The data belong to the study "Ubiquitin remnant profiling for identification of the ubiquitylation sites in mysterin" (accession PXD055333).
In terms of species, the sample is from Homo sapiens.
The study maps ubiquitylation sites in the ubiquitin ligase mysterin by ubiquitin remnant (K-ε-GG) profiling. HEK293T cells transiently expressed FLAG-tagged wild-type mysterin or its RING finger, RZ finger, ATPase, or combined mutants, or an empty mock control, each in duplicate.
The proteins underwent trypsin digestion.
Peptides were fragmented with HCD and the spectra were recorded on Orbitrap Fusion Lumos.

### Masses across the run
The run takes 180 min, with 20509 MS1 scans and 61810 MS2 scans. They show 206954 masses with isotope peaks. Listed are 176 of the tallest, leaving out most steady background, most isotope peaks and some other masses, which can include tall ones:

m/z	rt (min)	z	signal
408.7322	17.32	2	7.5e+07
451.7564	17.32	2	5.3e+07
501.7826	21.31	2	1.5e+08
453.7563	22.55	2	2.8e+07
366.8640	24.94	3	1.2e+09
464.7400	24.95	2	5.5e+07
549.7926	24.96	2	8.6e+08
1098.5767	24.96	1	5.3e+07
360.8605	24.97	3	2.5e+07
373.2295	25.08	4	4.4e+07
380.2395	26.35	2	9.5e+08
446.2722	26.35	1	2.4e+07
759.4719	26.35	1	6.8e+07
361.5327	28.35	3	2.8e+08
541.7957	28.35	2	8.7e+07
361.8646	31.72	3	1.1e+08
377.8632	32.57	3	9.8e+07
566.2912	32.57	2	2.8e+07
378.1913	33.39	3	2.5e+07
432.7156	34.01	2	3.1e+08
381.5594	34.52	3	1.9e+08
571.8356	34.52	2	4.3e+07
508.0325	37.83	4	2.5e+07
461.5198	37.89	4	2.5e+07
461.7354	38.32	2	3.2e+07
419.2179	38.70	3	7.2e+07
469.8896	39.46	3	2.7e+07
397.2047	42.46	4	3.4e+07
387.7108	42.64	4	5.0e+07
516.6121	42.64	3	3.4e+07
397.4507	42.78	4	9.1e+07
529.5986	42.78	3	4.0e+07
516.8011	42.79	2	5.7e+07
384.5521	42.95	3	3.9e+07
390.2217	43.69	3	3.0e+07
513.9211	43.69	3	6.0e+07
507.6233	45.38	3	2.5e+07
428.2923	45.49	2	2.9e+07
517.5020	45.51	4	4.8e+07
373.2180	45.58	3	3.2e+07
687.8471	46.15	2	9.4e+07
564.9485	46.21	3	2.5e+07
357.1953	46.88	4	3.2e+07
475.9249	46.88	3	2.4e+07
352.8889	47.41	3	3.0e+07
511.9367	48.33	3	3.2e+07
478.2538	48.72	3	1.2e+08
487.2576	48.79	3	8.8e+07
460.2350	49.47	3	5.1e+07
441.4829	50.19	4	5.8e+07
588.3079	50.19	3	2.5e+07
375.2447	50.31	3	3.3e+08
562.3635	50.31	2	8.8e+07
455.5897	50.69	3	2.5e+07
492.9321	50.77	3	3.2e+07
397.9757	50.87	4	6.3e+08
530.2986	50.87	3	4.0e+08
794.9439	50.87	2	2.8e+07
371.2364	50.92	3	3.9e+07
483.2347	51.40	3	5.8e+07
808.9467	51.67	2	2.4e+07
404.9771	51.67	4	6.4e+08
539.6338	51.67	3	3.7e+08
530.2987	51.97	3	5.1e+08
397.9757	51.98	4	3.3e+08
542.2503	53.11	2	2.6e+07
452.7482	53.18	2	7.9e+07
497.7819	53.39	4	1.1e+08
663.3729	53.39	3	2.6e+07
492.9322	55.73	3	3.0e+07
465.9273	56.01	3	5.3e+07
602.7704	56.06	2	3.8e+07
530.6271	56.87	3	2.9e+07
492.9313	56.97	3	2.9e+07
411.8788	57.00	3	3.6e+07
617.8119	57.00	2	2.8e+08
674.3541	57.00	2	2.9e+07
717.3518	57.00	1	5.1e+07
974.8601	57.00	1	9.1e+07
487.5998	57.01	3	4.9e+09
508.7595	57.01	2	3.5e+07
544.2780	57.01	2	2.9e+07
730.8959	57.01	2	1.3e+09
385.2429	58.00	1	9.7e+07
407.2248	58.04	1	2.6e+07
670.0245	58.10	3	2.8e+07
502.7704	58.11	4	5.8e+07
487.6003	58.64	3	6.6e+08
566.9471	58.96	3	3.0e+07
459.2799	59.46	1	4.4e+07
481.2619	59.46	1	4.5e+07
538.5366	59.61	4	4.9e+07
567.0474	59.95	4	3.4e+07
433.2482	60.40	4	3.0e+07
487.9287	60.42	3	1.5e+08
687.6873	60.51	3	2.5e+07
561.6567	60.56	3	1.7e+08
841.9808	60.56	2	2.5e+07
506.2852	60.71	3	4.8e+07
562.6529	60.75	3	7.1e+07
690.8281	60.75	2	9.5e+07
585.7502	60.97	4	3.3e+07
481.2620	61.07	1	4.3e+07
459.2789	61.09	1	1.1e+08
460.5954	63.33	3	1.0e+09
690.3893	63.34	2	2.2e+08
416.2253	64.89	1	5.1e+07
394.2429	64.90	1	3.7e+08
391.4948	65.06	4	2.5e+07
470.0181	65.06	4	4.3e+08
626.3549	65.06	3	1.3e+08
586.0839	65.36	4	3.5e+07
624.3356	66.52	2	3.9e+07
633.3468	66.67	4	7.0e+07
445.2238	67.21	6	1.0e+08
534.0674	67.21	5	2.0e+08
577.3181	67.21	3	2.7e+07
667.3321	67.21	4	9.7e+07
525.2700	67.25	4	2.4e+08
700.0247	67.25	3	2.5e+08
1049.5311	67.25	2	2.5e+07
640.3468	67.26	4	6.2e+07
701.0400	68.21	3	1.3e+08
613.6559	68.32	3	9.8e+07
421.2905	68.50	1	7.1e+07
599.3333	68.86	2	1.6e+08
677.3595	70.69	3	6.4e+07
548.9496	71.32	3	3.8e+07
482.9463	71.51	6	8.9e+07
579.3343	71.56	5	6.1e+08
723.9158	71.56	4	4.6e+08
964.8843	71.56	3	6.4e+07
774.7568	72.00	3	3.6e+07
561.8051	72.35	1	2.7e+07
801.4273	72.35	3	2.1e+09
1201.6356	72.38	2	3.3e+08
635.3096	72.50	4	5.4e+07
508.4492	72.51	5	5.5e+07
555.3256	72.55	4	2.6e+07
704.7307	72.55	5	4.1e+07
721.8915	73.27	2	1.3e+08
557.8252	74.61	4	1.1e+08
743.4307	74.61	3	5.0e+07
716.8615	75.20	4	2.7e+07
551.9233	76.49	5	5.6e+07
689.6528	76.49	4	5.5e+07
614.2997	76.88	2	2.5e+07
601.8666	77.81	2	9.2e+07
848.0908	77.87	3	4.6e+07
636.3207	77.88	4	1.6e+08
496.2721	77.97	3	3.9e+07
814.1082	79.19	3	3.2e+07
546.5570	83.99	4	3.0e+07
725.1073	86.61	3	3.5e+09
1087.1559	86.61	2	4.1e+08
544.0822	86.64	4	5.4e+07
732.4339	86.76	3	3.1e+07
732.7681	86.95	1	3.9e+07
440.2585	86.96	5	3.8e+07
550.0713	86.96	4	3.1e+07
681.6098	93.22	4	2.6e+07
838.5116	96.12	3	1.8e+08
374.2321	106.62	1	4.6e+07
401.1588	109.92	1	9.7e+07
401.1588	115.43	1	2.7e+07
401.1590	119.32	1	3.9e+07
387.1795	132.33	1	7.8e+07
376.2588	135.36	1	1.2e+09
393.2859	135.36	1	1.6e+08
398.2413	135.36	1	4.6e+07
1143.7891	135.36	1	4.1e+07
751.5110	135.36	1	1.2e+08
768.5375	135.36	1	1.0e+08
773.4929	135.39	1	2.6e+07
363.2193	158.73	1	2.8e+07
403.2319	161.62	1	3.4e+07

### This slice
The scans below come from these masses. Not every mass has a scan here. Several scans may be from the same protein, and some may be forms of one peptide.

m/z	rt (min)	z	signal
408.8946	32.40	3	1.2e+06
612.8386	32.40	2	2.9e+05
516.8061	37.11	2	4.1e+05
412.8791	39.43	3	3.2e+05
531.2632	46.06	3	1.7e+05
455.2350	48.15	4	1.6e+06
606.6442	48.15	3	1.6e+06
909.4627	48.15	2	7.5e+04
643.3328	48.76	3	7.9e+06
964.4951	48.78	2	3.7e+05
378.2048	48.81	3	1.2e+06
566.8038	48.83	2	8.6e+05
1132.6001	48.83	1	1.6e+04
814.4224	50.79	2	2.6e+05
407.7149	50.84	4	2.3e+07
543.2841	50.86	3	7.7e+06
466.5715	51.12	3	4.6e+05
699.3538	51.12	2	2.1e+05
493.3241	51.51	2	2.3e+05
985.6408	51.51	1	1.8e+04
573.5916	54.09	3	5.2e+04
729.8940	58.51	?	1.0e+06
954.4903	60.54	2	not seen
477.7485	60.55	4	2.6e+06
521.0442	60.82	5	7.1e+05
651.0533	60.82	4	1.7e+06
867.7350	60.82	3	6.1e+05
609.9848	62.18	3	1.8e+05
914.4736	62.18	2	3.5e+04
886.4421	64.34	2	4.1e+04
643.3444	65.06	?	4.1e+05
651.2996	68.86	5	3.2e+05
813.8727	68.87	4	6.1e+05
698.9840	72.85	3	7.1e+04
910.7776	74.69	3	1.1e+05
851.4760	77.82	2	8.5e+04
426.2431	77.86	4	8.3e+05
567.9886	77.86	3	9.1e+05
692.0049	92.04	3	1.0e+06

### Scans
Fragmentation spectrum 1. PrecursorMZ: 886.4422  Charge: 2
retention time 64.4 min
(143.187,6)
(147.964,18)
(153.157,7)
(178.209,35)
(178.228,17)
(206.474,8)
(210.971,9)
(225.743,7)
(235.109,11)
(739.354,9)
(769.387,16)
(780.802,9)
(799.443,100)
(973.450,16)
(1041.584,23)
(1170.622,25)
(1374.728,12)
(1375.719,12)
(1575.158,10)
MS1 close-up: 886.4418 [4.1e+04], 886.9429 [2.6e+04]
Peak identities: b2 at 235.109; y12++ at 769.387; y7 at 799.443; b7 at 973.450; y8 at 1041.584; y9 at 1170.622; y11 at 1374.728
First choice: YAYGFEK[GG]PSAIQQR, fairly high, 90%
Source protein: Eukaryotic initiation factor 4A-I (EIF4A1, P60842) (or a close relative)

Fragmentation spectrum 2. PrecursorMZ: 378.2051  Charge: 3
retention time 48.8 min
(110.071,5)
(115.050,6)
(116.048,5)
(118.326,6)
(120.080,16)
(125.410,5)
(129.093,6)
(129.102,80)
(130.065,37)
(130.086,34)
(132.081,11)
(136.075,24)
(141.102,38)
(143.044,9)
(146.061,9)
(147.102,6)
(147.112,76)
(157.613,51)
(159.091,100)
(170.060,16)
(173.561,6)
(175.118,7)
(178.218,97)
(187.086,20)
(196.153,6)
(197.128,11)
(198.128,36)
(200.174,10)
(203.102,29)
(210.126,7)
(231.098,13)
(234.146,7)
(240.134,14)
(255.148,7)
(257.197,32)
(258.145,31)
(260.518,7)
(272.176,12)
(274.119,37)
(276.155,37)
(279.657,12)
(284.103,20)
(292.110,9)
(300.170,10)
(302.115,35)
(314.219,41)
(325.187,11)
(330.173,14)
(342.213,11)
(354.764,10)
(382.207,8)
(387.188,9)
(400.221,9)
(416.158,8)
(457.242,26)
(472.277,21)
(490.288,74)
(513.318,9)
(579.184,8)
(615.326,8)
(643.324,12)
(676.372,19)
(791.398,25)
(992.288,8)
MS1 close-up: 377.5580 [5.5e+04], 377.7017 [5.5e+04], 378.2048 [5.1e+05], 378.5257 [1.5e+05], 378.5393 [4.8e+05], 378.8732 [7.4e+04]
Peak identities: y1-H2O at 129.102; y1-NH3 at 130.086; y1 at 147.112; imm(W) at 159.091; y2-H2O at 258.145; y2 at 276.155; a2 at 314.219; b2-NH3 at 325.187; y5-NH3++ at 330.173; b2 at 342.213; y6-H2O++ at 387.188; b3 at 457.242; y4-H2O at 472.277; y4 at 490.288; a4 at 615.326; b4 at 643.324; y5 at 676.372; y6 at 791.398
First choice: K[GG]VDWLTEK, high, 99%
Source protein: Eukaryotic initiation factor 4A-I (EIF4A1, P60842) (or a close relative)

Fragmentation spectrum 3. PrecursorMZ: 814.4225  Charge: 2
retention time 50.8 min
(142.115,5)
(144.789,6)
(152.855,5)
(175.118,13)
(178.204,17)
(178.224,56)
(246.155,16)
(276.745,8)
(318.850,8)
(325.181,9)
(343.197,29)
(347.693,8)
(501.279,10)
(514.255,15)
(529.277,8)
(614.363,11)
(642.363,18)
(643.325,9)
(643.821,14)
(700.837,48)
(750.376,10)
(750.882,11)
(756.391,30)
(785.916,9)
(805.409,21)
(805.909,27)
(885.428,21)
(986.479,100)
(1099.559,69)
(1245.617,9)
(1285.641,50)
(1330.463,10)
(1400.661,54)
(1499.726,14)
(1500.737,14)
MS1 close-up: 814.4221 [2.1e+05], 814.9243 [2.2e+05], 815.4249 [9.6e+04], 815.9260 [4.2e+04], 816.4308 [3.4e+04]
Peak identities: y1 at 175.118; y2 at 246.155; b3-H2O at 325.181; b3 at 343.197; a4 at 501.279; y4 at 514.255; b4 at 529.277; a5 at 614.363; b5 at 642.363; y9++ at 643.325; y10++ at 700.837; y11++ at 750.376; y11++ iso1 at 750.882; y5 at 756.391; prec-H2O++ at 805.409; prec-NH3++ at 805.909; y6 at 885.428; y7 at 986.479; y8 at 1099.559; b9 at 1245.617; y9 at 1285.641; y10 at 1400.661; y11 at 1499.726; y11 iso1 at 1500.737
First choice: KVDWLTEK[GG]MHAR, high, 99%
Source protein: Eukaryotic initiation factor 4A-I (EIF4A1, P60842) (or a close relative)

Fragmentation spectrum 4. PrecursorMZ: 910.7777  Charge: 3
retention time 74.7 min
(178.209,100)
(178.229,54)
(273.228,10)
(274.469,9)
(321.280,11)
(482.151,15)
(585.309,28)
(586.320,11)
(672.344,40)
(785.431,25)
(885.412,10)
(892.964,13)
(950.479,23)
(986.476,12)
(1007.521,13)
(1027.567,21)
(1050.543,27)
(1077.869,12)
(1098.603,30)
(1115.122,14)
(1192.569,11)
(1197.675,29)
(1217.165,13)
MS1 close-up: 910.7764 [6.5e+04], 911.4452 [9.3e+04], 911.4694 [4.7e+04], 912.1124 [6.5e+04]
Peak identities: y5 at 585.309; y6 at 672.344; y7 at 785.431; y17++ at 892.964; y18++ at 950.479; y8 at 1027.567; y20++ at 1050.543; y9 at 1098.603; y10 at 1197.675
First choice: EEDGSLSLDGADSTGVVAK[GG]LSPANQR, fairly high, 90%
Source protein: Transcription intermediary factor 1-beta (TRIM28, Q13263)

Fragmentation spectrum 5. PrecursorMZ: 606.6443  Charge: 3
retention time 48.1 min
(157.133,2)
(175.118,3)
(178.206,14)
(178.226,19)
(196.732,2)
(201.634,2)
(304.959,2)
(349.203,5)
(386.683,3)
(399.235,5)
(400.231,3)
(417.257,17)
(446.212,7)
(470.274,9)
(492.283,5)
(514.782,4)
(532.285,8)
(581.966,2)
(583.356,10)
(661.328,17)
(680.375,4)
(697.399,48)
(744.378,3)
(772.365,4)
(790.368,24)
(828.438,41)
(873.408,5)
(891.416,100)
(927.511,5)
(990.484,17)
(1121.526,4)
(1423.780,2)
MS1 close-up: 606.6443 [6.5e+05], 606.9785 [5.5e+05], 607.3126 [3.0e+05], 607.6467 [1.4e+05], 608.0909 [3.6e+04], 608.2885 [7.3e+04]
Peak identities: y1 at 175.118; b6++ at 349.203; y5-H2O++ at 386.683; b3 at 399.235; y2-NH3 at 400.231; y2 at 417.257; y6++ at 446.212; b4 at 470.274; b9++ at 514.782; y3 at 532.285; b5 at 583.356; y4 at 661.328; b6-NH3 at 680.375; b6 at 697.399; y5-H2O at 772.365; y5 at 790.368; b7 at 828.438; y6-H2O at 873.408; y6 at 891.416; b8 at 927.511; y7 at 990.484; y8 at 1121.526
First choice: K[GG]GVAINMVTEEDK[GG]R, very low, 25% / something unlisted, medium, 75%
Source protein: Eukaryotic initiation factor 4A-I (EIF4A1, P60842), if the peptide is right

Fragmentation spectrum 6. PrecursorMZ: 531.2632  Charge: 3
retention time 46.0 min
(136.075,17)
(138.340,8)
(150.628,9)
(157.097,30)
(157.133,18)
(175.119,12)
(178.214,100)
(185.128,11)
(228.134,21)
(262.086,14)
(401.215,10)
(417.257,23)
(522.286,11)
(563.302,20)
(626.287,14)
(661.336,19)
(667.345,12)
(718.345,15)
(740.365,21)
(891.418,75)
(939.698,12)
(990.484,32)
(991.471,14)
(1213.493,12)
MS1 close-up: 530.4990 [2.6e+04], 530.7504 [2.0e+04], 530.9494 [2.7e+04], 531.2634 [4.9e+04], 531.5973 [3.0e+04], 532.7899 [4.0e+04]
Peak identities: b2 at 157.097; int AI-CO at 157.133; y1 at 175.119; int AI at 185.128; b3 at 228.134; int NM[Oxidation] at 262.086; y2 at 417.257; y9++ at 626.287; y11++ at 718.345; y6 at 891.418; y7 at 990.484
First choice: GVAINM[Oxidation]VTEEDK[GG]R, high, 99%
Source protein: Eukaryotic initiation factor 4A-I (EIF4A1, P60842)

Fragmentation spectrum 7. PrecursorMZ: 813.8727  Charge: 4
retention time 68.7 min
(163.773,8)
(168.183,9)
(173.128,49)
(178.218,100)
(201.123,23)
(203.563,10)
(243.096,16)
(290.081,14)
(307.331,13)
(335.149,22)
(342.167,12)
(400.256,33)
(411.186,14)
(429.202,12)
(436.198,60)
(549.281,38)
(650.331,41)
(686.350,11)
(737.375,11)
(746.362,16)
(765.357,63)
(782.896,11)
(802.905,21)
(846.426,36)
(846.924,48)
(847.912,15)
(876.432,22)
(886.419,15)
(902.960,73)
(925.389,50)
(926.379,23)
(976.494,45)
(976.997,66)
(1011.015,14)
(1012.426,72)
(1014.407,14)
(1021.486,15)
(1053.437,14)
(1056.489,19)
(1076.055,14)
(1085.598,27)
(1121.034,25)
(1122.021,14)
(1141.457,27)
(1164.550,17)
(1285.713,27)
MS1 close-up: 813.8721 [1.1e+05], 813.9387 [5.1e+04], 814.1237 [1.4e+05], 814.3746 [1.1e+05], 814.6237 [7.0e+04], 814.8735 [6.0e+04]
Peak identities: a2 at 173.128; b2 at 201.123; int C[Carbamidomethyl]E at 290.081; y2 at 335.149; y3 at 436.198; y4 at 549.281; y5 at 650.331; y6 at 765.357; b13++ at 846.426; b13++ iso1 at 846.924; b14++ at 902.960; y7 at 925.389; b15++ at 976.494; b15++ iso1 at 976.997; y8 at 1012.426; b17++ at 1121.034; y9 at 1141.457; b18++ at 1164.550
First choice: TVYC[Carbamidomethyl]NVHK[GG]HEPLVLFC[Carbamidomethyl]ESC[Carbamidomethyl]DTLTC[Carbamidomethyl]R, high, 99%
Source protein: Transcription intermediary factor 1-beta (TRIM28, Q13263)

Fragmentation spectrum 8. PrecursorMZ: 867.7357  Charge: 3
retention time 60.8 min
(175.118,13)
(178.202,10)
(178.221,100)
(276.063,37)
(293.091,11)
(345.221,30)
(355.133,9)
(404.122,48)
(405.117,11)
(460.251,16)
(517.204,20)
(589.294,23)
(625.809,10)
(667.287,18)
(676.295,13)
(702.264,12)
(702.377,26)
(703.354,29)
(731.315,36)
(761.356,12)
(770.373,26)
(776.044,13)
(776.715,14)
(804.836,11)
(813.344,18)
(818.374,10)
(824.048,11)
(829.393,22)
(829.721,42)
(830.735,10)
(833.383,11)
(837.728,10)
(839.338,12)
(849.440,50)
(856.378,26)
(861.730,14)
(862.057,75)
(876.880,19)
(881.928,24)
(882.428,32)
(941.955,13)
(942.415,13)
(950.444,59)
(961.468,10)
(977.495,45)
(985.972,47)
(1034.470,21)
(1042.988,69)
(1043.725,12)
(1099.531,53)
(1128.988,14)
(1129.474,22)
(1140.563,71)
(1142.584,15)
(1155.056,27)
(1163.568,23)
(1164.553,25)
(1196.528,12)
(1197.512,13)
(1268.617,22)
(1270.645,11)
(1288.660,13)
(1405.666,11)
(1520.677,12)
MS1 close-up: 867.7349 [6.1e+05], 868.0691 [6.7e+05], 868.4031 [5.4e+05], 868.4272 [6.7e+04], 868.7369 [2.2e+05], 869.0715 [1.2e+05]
Peak identities: y1 at 175.118; b2 at 276.063; y3 at 345.221; b3 at 404.122; y4 at 460.251; b4 at 517.204; y5 at 589.294; y10-H2O++ at 625.809; b10++ at 667.287; y6 at 702.377; y11++ at 703.354; b11++ at 731.315; y18+++ at 776.044; y19+++ at 829.393; y19+++ iso1 at 829.721; b7 at 839.338; y7 at 849.440; prec-H2O+++ at 861.730; prec-NH3+++ at 862.057; b13++ at 876.880; y13++ at 881.928; y13++ iso1 at 882.428; y14-NH3++ at 941.955; y14++ at 950.444; y8 at 977.495; y15++ at 985.972; y16-NH3++ at 1034.470; y16++ at 1042.988; y17++ at 1099.531; b17++ at 1128.988; y9 at 1140.563; y18-NH3++ at 1155.056; y18++ at 1163.568; b9 at 1196.528; y10 at 1268.617; y11 at 1405.666
First choice: DC[Carbamidomethyl]QLNAHK[GG]DHQYQFLEDAVR, high, 99%
Source protein: Transcription intermediary factor 1-beta (TRIM28, Q13263)

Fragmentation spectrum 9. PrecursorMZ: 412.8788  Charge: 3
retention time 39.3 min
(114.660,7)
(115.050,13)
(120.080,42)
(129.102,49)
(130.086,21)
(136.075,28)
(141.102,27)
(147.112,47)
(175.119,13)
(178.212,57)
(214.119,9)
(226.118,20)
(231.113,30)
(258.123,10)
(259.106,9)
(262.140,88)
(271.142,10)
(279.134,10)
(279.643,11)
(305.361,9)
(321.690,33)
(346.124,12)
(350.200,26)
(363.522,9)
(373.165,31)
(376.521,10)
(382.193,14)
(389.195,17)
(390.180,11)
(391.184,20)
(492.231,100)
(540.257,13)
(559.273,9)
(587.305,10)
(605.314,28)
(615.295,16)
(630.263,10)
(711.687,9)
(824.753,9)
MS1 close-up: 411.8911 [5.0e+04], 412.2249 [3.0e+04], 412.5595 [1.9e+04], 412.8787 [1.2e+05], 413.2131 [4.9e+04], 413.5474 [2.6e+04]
Peak identities: imm(F) at 120.080; y1-H2O at 129.102; y1-NH3 at 130.086; y1 at 147.112; b2-H2O at 258.123; b2-NH3 at 259.106; y2 at 262.140; int TED at 346.124; b3 at 390.180; y3 at 391.184; y4 at 492.231; y5-H2O at 587.305; y5 at 605.314; b4-NH3 at 615.295
First choice: QFNK[GG]LTEDK, high, 99%
Source protein: Transcription intermediary factor 1-beta (TRIM28, Q13263)

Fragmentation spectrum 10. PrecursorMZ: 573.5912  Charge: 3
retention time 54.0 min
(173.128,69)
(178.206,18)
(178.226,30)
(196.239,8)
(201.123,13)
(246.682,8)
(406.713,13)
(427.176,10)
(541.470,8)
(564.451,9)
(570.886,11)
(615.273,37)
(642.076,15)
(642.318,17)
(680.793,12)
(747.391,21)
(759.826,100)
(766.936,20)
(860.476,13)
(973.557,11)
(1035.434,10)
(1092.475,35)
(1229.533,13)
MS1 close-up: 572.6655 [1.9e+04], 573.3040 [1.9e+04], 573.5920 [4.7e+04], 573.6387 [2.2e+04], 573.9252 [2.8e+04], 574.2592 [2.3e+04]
Peak identities: a2 at 173.128; b2 at 201.123; int SAMH at 427.176; y9++ at 615.273; y10++ at 680.793; y12++ at 759.826; y8 at 1092.475; y9 at 1229.533
First choice: TVSAMHGDMDQK[GG]ER, fairly high, 90%
Source protein: Eukaryotic initiation factor 4A-I (EIF4A1, P60842)

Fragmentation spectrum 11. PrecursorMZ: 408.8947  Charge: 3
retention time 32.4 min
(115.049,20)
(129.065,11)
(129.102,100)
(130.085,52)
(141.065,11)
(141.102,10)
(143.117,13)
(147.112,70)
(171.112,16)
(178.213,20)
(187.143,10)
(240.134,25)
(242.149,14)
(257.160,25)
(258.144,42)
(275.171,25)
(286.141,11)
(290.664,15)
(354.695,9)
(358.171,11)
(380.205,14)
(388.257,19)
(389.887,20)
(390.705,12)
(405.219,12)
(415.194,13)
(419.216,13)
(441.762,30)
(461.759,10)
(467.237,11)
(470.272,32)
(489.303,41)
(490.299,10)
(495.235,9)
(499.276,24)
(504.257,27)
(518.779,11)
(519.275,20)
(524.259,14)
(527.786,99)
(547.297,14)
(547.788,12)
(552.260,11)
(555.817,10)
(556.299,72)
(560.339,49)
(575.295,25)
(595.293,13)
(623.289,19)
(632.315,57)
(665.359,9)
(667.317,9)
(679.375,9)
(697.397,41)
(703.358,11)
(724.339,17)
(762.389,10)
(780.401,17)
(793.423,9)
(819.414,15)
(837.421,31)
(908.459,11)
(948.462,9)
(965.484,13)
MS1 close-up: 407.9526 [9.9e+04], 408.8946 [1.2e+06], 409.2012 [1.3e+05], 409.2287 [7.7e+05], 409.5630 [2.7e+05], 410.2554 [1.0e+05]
Peak identities: y1-H2O at 129.102; y1-NH3 at 130.085; a2 at 143.117; y1 at 147.112; b2 at 171.112; int LQ at 242.149; y2-H2O at 257.160; a3 at 258.144; y2 at 275.171; b3 at 286.141; int DK[GG] at 358.171; int K[GG]H at 380.205; y3 at 388.257; int GDK[GG] at 415.194; b7++ at 419.216; y7-NH3++ at 461.759; b8-NH3++ at 467.237; y7++ at 470.272; y4 at 489.303; int DK[GG]H at 495.235; y8-H2O++ at 518.779; y8-NH3++ at 519.275; y8++ at 527.786; y9-H2O++ at 547.297; y9-NH3++ at 547.788; y9++ at 556.299; y5 at 560.339; y6 at 697.397; b7-H2O at 819.414; b7 at 837.421
First choice: LGDK[GG]HATLQK, high, 99%
Source protein: Transcription intermediary factor 1-beta (TRIM28, Q13263)

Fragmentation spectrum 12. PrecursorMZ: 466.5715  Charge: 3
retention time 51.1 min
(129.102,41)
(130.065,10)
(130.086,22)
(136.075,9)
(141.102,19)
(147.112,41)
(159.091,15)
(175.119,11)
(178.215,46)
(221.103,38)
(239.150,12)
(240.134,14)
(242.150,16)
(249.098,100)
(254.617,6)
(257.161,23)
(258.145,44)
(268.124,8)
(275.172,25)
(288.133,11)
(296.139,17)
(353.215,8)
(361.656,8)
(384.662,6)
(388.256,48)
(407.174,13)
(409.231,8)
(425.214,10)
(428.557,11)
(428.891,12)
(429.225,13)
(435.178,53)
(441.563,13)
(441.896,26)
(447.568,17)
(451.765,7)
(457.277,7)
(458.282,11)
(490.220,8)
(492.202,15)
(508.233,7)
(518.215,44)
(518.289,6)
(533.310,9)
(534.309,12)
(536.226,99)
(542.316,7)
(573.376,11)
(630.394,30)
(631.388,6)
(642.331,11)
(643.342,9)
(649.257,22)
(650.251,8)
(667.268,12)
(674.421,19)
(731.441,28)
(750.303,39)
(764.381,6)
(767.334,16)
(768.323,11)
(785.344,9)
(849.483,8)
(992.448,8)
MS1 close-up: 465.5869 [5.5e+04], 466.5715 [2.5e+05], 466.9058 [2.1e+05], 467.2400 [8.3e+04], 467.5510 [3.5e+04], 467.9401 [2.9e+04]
Peak identities: y1-H2O at 129.102; y1-NH3 at 130.086; y1 at 147.112; imm(W) at 159.091; a2 at 221.103; int IQ at 242.150; b2 at 249.098; y2-H2O at 257.161; y2-NH3 at 258.145; y2 at 275.172; int WT at 288.133; b6++ at 384.662; y3 at 388.256; b3 at 435.178; int TK[GG]I at 457.277; a4 at 508.233; b4-H2O at 518.215; b4 at 536.226; y4 at 630.394; b5-H2O at 649.257; b5 at 667.268; y5 at 731.441; b6-H2O at 750.303; b7-H2O at 992.448
First choice: [Gln->pyro-Glu]-QHWTMTK[GG]IQK, high, 99%
Source protein: Transcription intermediary factor 1-beta (TRIM28, Q13263)

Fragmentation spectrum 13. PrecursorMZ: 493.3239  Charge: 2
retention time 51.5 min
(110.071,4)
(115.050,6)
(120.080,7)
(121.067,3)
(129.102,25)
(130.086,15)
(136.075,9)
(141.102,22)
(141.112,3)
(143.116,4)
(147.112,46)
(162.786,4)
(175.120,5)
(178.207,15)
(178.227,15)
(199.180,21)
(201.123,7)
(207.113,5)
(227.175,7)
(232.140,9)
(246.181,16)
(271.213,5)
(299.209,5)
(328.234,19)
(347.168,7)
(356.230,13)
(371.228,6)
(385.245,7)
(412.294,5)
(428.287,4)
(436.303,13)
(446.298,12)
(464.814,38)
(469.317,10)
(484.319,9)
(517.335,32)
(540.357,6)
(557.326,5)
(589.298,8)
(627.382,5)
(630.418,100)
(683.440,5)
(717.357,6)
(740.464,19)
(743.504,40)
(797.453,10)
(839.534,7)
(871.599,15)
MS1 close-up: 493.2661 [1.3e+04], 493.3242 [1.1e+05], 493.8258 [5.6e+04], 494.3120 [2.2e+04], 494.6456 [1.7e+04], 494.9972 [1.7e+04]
Peak identities: y1-H2O at 129.102; y1-NH3 at 130.086; y1 at 147.112; int LL-CO at 199.180; int SL at 201.123; int LL at 227.175; y2 at 246.181; a2 at 328.234; b2 at 356.230; int ASLV at 371.228; int LLAS at 385.245; y4-H2O at 428.287; y4 at 446.298; b3 at 469.317; prec-H2O++ at 484.319; y5 at 517.335; b4 at 540.357; b5 at 627.382; y6 at 630.418; b6 at 740.464; y7 at 743.504; b7 at 839.534
First choice: K[GG]LLASLVK, high, 99%
Source protein: Transcription intermediary factor 1-beta (TRIM28, Q13263)

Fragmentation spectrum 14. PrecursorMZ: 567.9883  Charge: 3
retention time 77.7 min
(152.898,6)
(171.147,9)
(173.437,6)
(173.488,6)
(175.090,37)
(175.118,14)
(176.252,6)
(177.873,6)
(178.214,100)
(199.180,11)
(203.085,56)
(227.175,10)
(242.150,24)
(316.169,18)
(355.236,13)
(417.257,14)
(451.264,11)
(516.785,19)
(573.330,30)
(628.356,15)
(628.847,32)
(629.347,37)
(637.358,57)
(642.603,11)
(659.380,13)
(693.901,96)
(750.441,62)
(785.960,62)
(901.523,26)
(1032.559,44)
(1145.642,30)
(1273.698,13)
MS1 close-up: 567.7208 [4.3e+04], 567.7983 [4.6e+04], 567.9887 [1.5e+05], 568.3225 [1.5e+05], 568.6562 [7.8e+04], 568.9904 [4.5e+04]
Peak identities: a2 at 175.090; y1 at 175.118; int IL-CO at 199.180; b2 at 203.085; int IL at 227.175; int LQ at 242.150; b3 at 316.169; int ILQ at 355.236; y3 at 417.257; y6++ at 451.264; y7++ at 516.785; y8++ at 573.330; y9-H2O++ at 628.356; y9-NH3++ at 628.847; y9-NH3++ iso1 at 629.347; y9++ at 637.358; y5 at 659.380; y10++ at 693.901; y11++ at 750.441; y12++ at 785.960; y6 at 901.523; y7 at 1032.559; y8 at 1145.642; y9 at 1273.698
First choice: MAILQIMK[GG]ELNKR, high, 99%
Source protein: Transcription intermediary factor 1-beta (TRIM28, Q13263)

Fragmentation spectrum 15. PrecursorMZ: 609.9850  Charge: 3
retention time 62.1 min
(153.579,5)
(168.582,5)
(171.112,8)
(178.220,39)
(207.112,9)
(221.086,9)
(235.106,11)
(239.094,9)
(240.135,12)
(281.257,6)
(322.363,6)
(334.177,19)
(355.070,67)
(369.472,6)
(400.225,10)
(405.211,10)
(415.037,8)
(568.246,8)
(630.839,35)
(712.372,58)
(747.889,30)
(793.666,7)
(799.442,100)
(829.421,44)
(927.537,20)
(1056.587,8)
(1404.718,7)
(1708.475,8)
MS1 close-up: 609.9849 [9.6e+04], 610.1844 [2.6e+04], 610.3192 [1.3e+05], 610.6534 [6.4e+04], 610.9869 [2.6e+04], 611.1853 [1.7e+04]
Peak identities: b2 at 171.112; int YA-CO at 207.112; int YA at 235.106; b3 at 334.177; y7++ at 400.225; b4 at 405.211; y11++ at 630.839; y12++ at 712.372; y13++ at 747.889; y7 at 799.442; y14++ at 829.421; y8 at 927.537; y9 at 1056.587
First choice: GIYAYGFEKPSAIQQR, fairly high, 90%
Source protein: Eukaryotic initiation factor 4A-I (EIF4A1, P60842) (or a close relative)

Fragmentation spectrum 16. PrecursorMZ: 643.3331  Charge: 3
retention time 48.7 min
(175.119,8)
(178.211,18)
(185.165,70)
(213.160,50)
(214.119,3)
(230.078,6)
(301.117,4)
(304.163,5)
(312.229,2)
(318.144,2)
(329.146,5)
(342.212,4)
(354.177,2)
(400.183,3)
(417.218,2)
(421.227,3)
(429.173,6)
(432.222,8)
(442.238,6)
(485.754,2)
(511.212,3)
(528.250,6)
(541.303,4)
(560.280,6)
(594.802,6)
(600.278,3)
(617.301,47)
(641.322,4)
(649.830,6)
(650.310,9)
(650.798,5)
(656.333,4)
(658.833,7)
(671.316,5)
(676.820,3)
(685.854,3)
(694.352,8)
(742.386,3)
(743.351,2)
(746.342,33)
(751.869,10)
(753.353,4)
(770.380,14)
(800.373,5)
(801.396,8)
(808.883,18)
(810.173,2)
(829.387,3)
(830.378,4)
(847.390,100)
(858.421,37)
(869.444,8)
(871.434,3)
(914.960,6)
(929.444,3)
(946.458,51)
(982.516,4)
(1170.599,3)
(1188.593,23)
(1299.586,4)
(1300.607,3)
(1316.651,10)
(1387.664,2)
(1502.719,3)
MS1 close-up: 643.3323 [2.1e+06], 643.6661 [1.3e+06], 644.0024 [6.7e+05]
Peak identities: y1 at 175.119; a2 at 185.165; b2 at 213.160; int VN at 214.119; int ND at 230.078; int NDA at 301.117; y2 at 304.163; b3 at 312.229; int VND at 329.146; int K[GG]V at 342.212; int VNDA at 400.183; int NDAQ at 429.173; y3 at 432.222; int AQK[GG] at 442.238; b5 at 541.303; y4 at 560.280; y9++ at 594.802; y5-NH3 at 600.278; y5 at 617.301; y10-H2O++ at 649.830; y10-NH3++ at 650.310; y10++ at 658.833; y11++ at 694.352; y12-NH3++ at 743.351; y6 at 746.342; y12++ at 751.869; y13-NH3++ at 800.373; y13++ at 808.883; y7-H2O at 829.387; y7 at 847.390; y14++ at 858.421; y15++ at 914.960; y8-NH3 at 929.444; y8 at 946.458; y9-H2O at 1170.599; y9 at 1188.593; y10 at 1316.651; y12 at 1502.719
First choice: VLVNDAQK[GG]VTEGQQER, high, 99%
Source protein: Transcription intermediary factor 1-beta (TRIM28, Q13263)

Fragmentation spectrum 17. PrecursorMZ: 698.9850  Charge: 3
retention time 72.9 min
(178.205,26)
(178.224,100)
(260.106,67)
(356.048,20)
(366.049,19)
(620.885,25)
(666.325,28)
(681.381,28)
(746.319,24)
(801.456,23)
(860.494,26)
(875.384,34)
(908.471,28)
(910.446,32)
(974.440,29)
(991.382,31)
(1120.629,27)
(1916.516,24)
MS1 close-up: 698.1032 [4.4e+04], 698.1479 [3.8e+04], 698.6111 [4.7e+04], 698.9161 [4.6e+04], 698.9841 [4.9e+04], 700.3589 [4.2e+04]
Peak identities: y5 at 746.319; y6 at 875.384; y7-CH4SO at 910.446; y7 at 974.440; b7-NH3 at 991.382
First choice: QQC[Carbamidomethyl]FSK[GG]DIVENYFM[Oxidation]R, low, 60% / something unlisted, low, 40%
Source protein: Transcription intermediary factor 1-beta (TRIM28, Q13263), if the peptide is right

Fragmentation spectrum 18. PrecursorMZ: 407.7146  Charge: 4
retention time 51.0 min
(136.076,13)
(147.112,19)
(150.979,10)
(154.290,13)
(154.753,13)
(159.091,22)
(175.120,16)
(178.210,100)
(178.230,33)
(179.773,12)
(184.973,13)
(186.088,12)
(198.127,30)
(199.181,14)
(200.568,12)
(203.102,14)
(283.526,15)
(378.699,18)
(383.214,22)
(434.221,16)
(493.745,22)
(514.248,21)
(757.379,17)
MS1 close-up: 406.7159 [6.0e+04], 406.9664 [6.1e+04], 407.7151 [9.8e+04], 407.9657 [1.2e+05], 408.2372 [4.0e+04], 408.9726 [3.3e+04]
Peak identities: imm(W) at 159.091; y1 at 175.120; y5++ at 378.699; y3 at 383.214; y6-H2O++ at 434.221; y7++ at 493.745; y4 at 514.248
First choice: KVDWLTEK[GG]MHAR, fairly high, 85% / something unlisted, very low, 15%
Source protein: Eukaryotic initiation factor 4A-I (EIF4A1, P60842) (or a close relative)

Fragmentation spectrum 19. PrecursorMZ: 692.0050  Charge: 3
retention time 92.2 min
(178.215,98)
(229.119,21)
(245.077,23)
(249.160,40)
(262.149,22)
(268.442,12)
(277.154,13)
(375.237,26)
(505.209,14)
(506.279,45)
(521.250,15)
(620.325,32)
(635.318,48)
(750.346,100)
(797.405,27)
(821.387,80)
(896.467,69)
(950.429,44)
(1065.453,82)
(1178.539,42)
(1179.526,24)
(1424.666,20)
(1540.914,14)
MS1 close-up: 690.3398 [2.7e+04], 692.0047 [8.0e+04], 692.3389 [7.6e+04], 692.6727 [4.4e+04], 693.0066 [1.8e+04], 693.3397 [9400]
Peak identities: int LD at 229.119; int DE at 245.077; a2 at 249.160; y2 at 262.149; b2 at 277.154; y3 at 375.237; y4 at 506.279; int K[GG]MFV at 620.325; y5 at 635.318; y6 at 750.346; b5 at 797.405; y7 at 821.387; b6 at 896.467; y8 at 950.429; y9 at 1065.453; y10 at 1178.539; y12 at 1424.666
First choice: YIK[GG]MFVLDEADEMLSR, high, 99%
Source protein: Eukaryotic initiation factor 4A-I (EIF4A1, P60842)

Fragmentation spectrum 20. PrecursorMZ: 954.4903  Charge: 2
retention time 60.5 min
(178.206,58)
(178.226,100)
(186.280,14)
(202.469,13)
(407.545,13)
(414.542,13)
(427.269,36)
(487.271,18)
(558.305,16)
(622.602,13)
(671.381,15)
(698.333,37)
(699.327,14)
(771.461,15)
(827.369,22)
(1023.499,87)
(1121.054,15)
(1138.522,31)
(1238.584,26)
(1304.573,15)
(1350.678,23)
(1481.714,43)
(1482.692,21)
Peak identities: b3 at 427.269; int LK[GG]M at 487.271; b4 at 558.305; b5 at 671.381; y6 at 698.333; y7 at 827.369; y9 at 1023.499; y10 at 1138.522; y12 at 1350.678; y13 at 1481.714
First choice: ALK[GG]MIVDPVEPHGEMK, fairly high, 90%
Source protein: Transcription intermediary factor 1-beta (TRIM28, Q13263)

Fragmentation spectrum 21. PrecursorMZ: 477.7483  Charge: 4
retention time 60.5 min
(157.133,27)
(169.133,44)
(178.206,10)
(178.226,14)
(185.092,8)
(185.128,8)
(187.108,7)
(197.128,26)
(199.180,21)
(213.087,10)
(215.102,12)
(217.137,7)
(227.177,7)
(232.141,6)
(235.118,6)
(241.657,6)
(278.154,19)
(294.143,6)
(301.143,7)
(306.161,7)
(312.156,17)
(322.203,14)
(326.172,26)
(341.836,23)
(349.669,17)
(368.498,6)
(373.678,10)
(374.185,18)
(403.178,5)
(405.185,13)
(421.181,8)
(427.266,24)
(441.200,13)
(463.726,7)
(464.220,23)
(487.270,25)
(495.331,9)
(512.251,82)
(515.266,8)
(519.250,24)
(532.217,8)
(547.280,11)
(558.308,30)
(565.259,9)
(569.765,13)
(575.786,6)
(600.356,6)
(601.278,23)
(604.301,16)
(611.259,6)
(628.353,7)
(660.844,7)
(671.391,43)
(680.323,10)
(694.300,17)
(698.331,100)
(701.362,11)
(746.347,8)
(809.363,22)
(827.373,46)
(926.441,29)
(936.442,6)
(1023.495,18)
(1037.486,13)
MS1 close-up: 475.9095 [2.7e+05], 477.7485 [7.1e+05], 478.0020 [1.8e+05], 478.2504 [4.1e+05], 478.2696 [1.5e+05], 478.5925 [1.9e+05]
Same neutral mass as scan 20, at another charge and at about the same time. The peaks in common include that scan's b3, b4, b5, y6, y7 and y9.
Peak identities: a2 at 157.133; int PV-CO at 169.133; int DP-CO at 185.092; b2 at 185.128; int VD-CO at 187.108; int PV at 197.128; int DP at 213.087; int VD at 215.102; int PH at 235.118; y2 at 278.154; y5++ at 301.143; int VDP at 312.156; int PVE at 326.172; y9+++ at 341.836; y6++ at 349.669; int K[GG]M at 374.185; y7-H2O++ at 405.185; int EPHG at 421.181; b3 at 427.266; int DPVE at 441.200; y8++ at 463.726; y4 at 464.220; int LK[GG]M at 487.270; y9++ at 512.251; b4 at 558.308; y10++ at 569.765; int LK[GG]MI at 600.356; y5 at 601.278; b5 at 671.391; y6-H2O at 680.323; y6 at 698.331; y7-H2O at 809.363; y7 at 827.373; y8 at 926.441; y9 at 1023.495
First choice: ALK[GG]MIVDPVEPHGEMK, high, 99%
Source protein: Transcription intermediary factor 1-beta (TRIM28, Q13263)

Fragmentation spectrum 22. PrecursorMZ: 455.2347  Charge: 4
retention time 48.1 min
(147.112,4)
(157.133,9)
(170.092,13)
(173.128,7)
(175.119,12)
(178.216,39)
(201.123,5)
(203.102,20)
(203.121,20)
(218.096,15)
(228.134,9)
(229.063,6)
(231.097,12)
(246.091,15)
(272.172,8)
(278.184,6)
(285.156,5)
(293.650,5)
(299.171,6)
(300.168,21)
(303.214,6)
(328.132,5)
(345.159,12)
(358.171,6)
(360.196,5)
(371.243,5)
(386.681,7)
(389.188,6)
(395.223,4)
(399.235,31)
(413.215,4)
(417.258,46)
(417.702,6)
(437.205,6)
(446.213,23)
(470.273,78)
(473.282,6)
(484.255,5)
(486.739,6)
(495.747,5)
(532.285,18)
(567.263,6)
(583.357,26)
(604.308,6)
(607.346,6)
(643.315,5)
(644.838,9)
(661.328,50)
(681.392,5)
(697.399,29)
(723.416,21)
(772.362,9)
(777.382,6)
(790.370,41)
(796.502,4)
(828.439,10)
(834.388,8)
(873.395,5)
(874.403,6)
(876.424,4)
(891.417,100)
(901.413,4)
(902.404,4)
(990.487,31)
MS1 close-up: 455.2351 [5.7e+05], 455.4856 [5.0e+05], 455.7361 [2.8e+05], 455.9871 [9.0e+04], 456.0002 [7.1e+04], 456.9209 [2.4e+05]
Relative to scan 6, this peptide measures about 226.14 Da heavier. The peaks in common include that scan's y1, y2, y6 and y7.
Peak identities: int VT-CO at 173.128; y1 at 175.119; int VT at 201.123; int TE-CO at 203.102; int NM-CO at 218.096; int IN at 228.134; int TE at 231.097; int NM at 246.091; a2 at 272.172; int AIN at 299.171; b2 at 300.168; int NMV at 345.159; int DK[GG] at 358.171; a3 at 371.243; y5-H2O++ at 386.681; b3 at 399.235; y2 at 417.258; y6-H2O++ at 437.205; y6++ at 446.213; b4 at 470.273; y7-H2O++ at 486.739; y7++ at 495.747; y3 at 532.285; b5 at 583.357; y4-H2O at 643.315; y4 at 661.328; b6 at 697.399; y5-H2O at 772.362; y5 at 790.370; b7 at 828.439; y6 at 891.417; y7 at 990.487
First choice: K[GG]GVAINMVTEEDK[GG]R, fairly high, 90%
Source protein: Eukaryotic initiation factor 4A-I (EIF4A1, P60842)

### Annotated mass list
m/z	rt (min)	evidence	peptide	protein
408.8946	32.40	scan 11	LGDK[GG]HATLQK	TRIM28
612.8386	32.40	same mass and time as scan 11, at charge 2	LGDK[GG]HATLQK	TRIM28
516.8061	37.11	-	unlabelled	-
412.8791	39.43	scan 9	QFNK[GG]LTEDK	TRIM28
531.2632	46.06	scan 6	GVAINM[Oxidation]VTEEDK[GG]R	EIF4A1
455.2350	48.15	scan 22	K[GG]GVAINMVTEEDK[GG]R	EIF4A1
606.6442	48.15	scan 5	K[GG]GVAINMVTEEDK[GG]R (only a guess)	EIF4A1, if the peptide is right
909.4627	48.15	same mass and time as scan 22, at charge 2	K[GG]GVAINMVTEEDK[GG]R	EIF4A1
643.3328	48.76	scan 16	VLVNDAQK[GG]VTEGQQER	TRIM28
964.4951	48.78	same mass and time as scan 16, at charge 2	VLVNDAQK[GG]VTEGQQER	TRIM28
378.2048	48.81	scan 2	K[GG]VDWLTEK	EIF4A1 (or a close relative)
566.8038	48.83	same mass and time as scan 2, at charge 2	K[GG]VDWLTEK	EIF4A1 (or a close relative)
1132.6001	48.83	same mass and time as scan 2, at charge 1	K[GG]VDWLTEK	EIF4A1 (or a close relative)
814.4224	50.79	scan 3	KVDWLTEK[GG]MHAR	EIF4A1 (or a close relative)
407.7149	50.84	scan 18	KVDWLTEK[GG]MHAR	EIF4A1 (or a close relative)
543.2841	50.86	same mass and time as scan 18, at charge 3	KVDWLTEK[GG]MHAR	EIF4A1 (or a close relative)
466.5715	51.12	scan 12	[Gln->pyro-Glu]-QHWTMTK[GG]IQK	TRIM28
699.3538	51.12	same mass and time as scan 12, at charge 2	[Gln->pyro-Glu]-QHWTMTK[GG]IQK	TRIM28
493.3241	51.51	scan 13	K[GG]LLASLVK	TRIM28
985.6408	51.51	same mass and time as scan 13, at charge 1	K[GG]LLASLVK	TRIM28
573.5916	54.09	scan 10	TVSAMHGDMDQK[GG]ER	EIF4A1
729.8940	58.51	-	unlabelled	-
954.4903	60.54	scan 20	ALK[GG]MIVDPVEPHGEMK	TRIM28
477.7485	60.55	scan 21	ALK[GG]MIVDPVEPHGEMK	TRIM28
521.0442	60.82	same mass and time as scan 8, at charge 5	DC[Carbamidomethyl]QLNAHK[GG]DHQYQFLEDAVR	TRIM28
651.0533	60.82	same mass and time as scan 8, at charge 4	DC[Carbamidomethyl]QLNAHK[GG]DHQYQFLEDAVR	TRIM28
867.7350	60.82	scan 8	DC[Carbamidomethyl]QLNAHK[GG]DHQYQFLEDAVR	TRIM28
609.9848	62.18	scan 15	GIYAYGFEKPSAIQQR	EIF4A1 (or a close relative)
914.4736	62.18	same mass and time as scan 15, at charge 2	GIYAYGFEKPSAIQQR	EIF4A1 (or a close relative)
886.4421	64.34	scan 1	YAYGFEK[GG]PSAIQQR	EIF4A1 (or a close relative)
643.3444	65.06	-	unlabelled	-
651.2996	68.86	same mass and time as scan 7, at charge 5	TVYC[Carbamidomethyl]NVHK[GG]HEPLVLFC[Carbamidomethyl]ESC[Carbamidomethyl]DTLTC[Carbamidomethyl]R	TRIM28
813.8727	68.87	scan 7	TVYC[Carbamidomethyl]NVHK[GG]HEPLVLFC[Carbamidomethyl]ESC[Carbamidomethyl]DTLTC[Carbamidomethyl]R	TRIM28
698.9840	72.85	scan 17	QQC[Carbamidomethyl]FSK[GG]DIVENYFM[Oxidation]R (uncertain)	TRIM28, if the peptide is right
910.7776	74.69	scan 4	EEDGSLSLDGADSTGVVAK[GG]LSPANQR	TRIM28
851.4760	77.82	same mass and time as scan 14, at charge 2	MAILQIMK[GG]ELNKR	TRIM28
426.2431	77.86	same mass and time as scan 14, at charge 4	MAILQIMK[GG]ELNKR	TRIM28
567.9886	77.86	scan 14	MAILQIMK[GG]ELNKR	TRIM28
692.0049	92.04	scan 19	YIK[GG]MFVLDEADEMLSR	EIF4A1

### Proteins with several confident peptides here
- Scans 1, 2, 3, 6, 10, 15, 18, 19 and 22: 8 peptides of Eukaryotic initiation factor 4A-I (EIF4A1, P60842). These scans cover residues 46-61, 175-190, 284-295, 298-311 and 369-382 of its 406 residues. 4 of the peptides could also come from a close relative. Scan 5 may belong here too.
- Scans 4, 7, 8, 9, 11, 12, 13, 14, 16, 20 and 21: 10 peptides of Transcription intermediary factor 1-beta (TRIM28, Q13263). These scans cover residues 206-250, 254-261, 263-272, 297-309, 312-327, 331-340, 375-390, 677-702 and 771-779 of its 835 residues. Scan 17 may belong here too.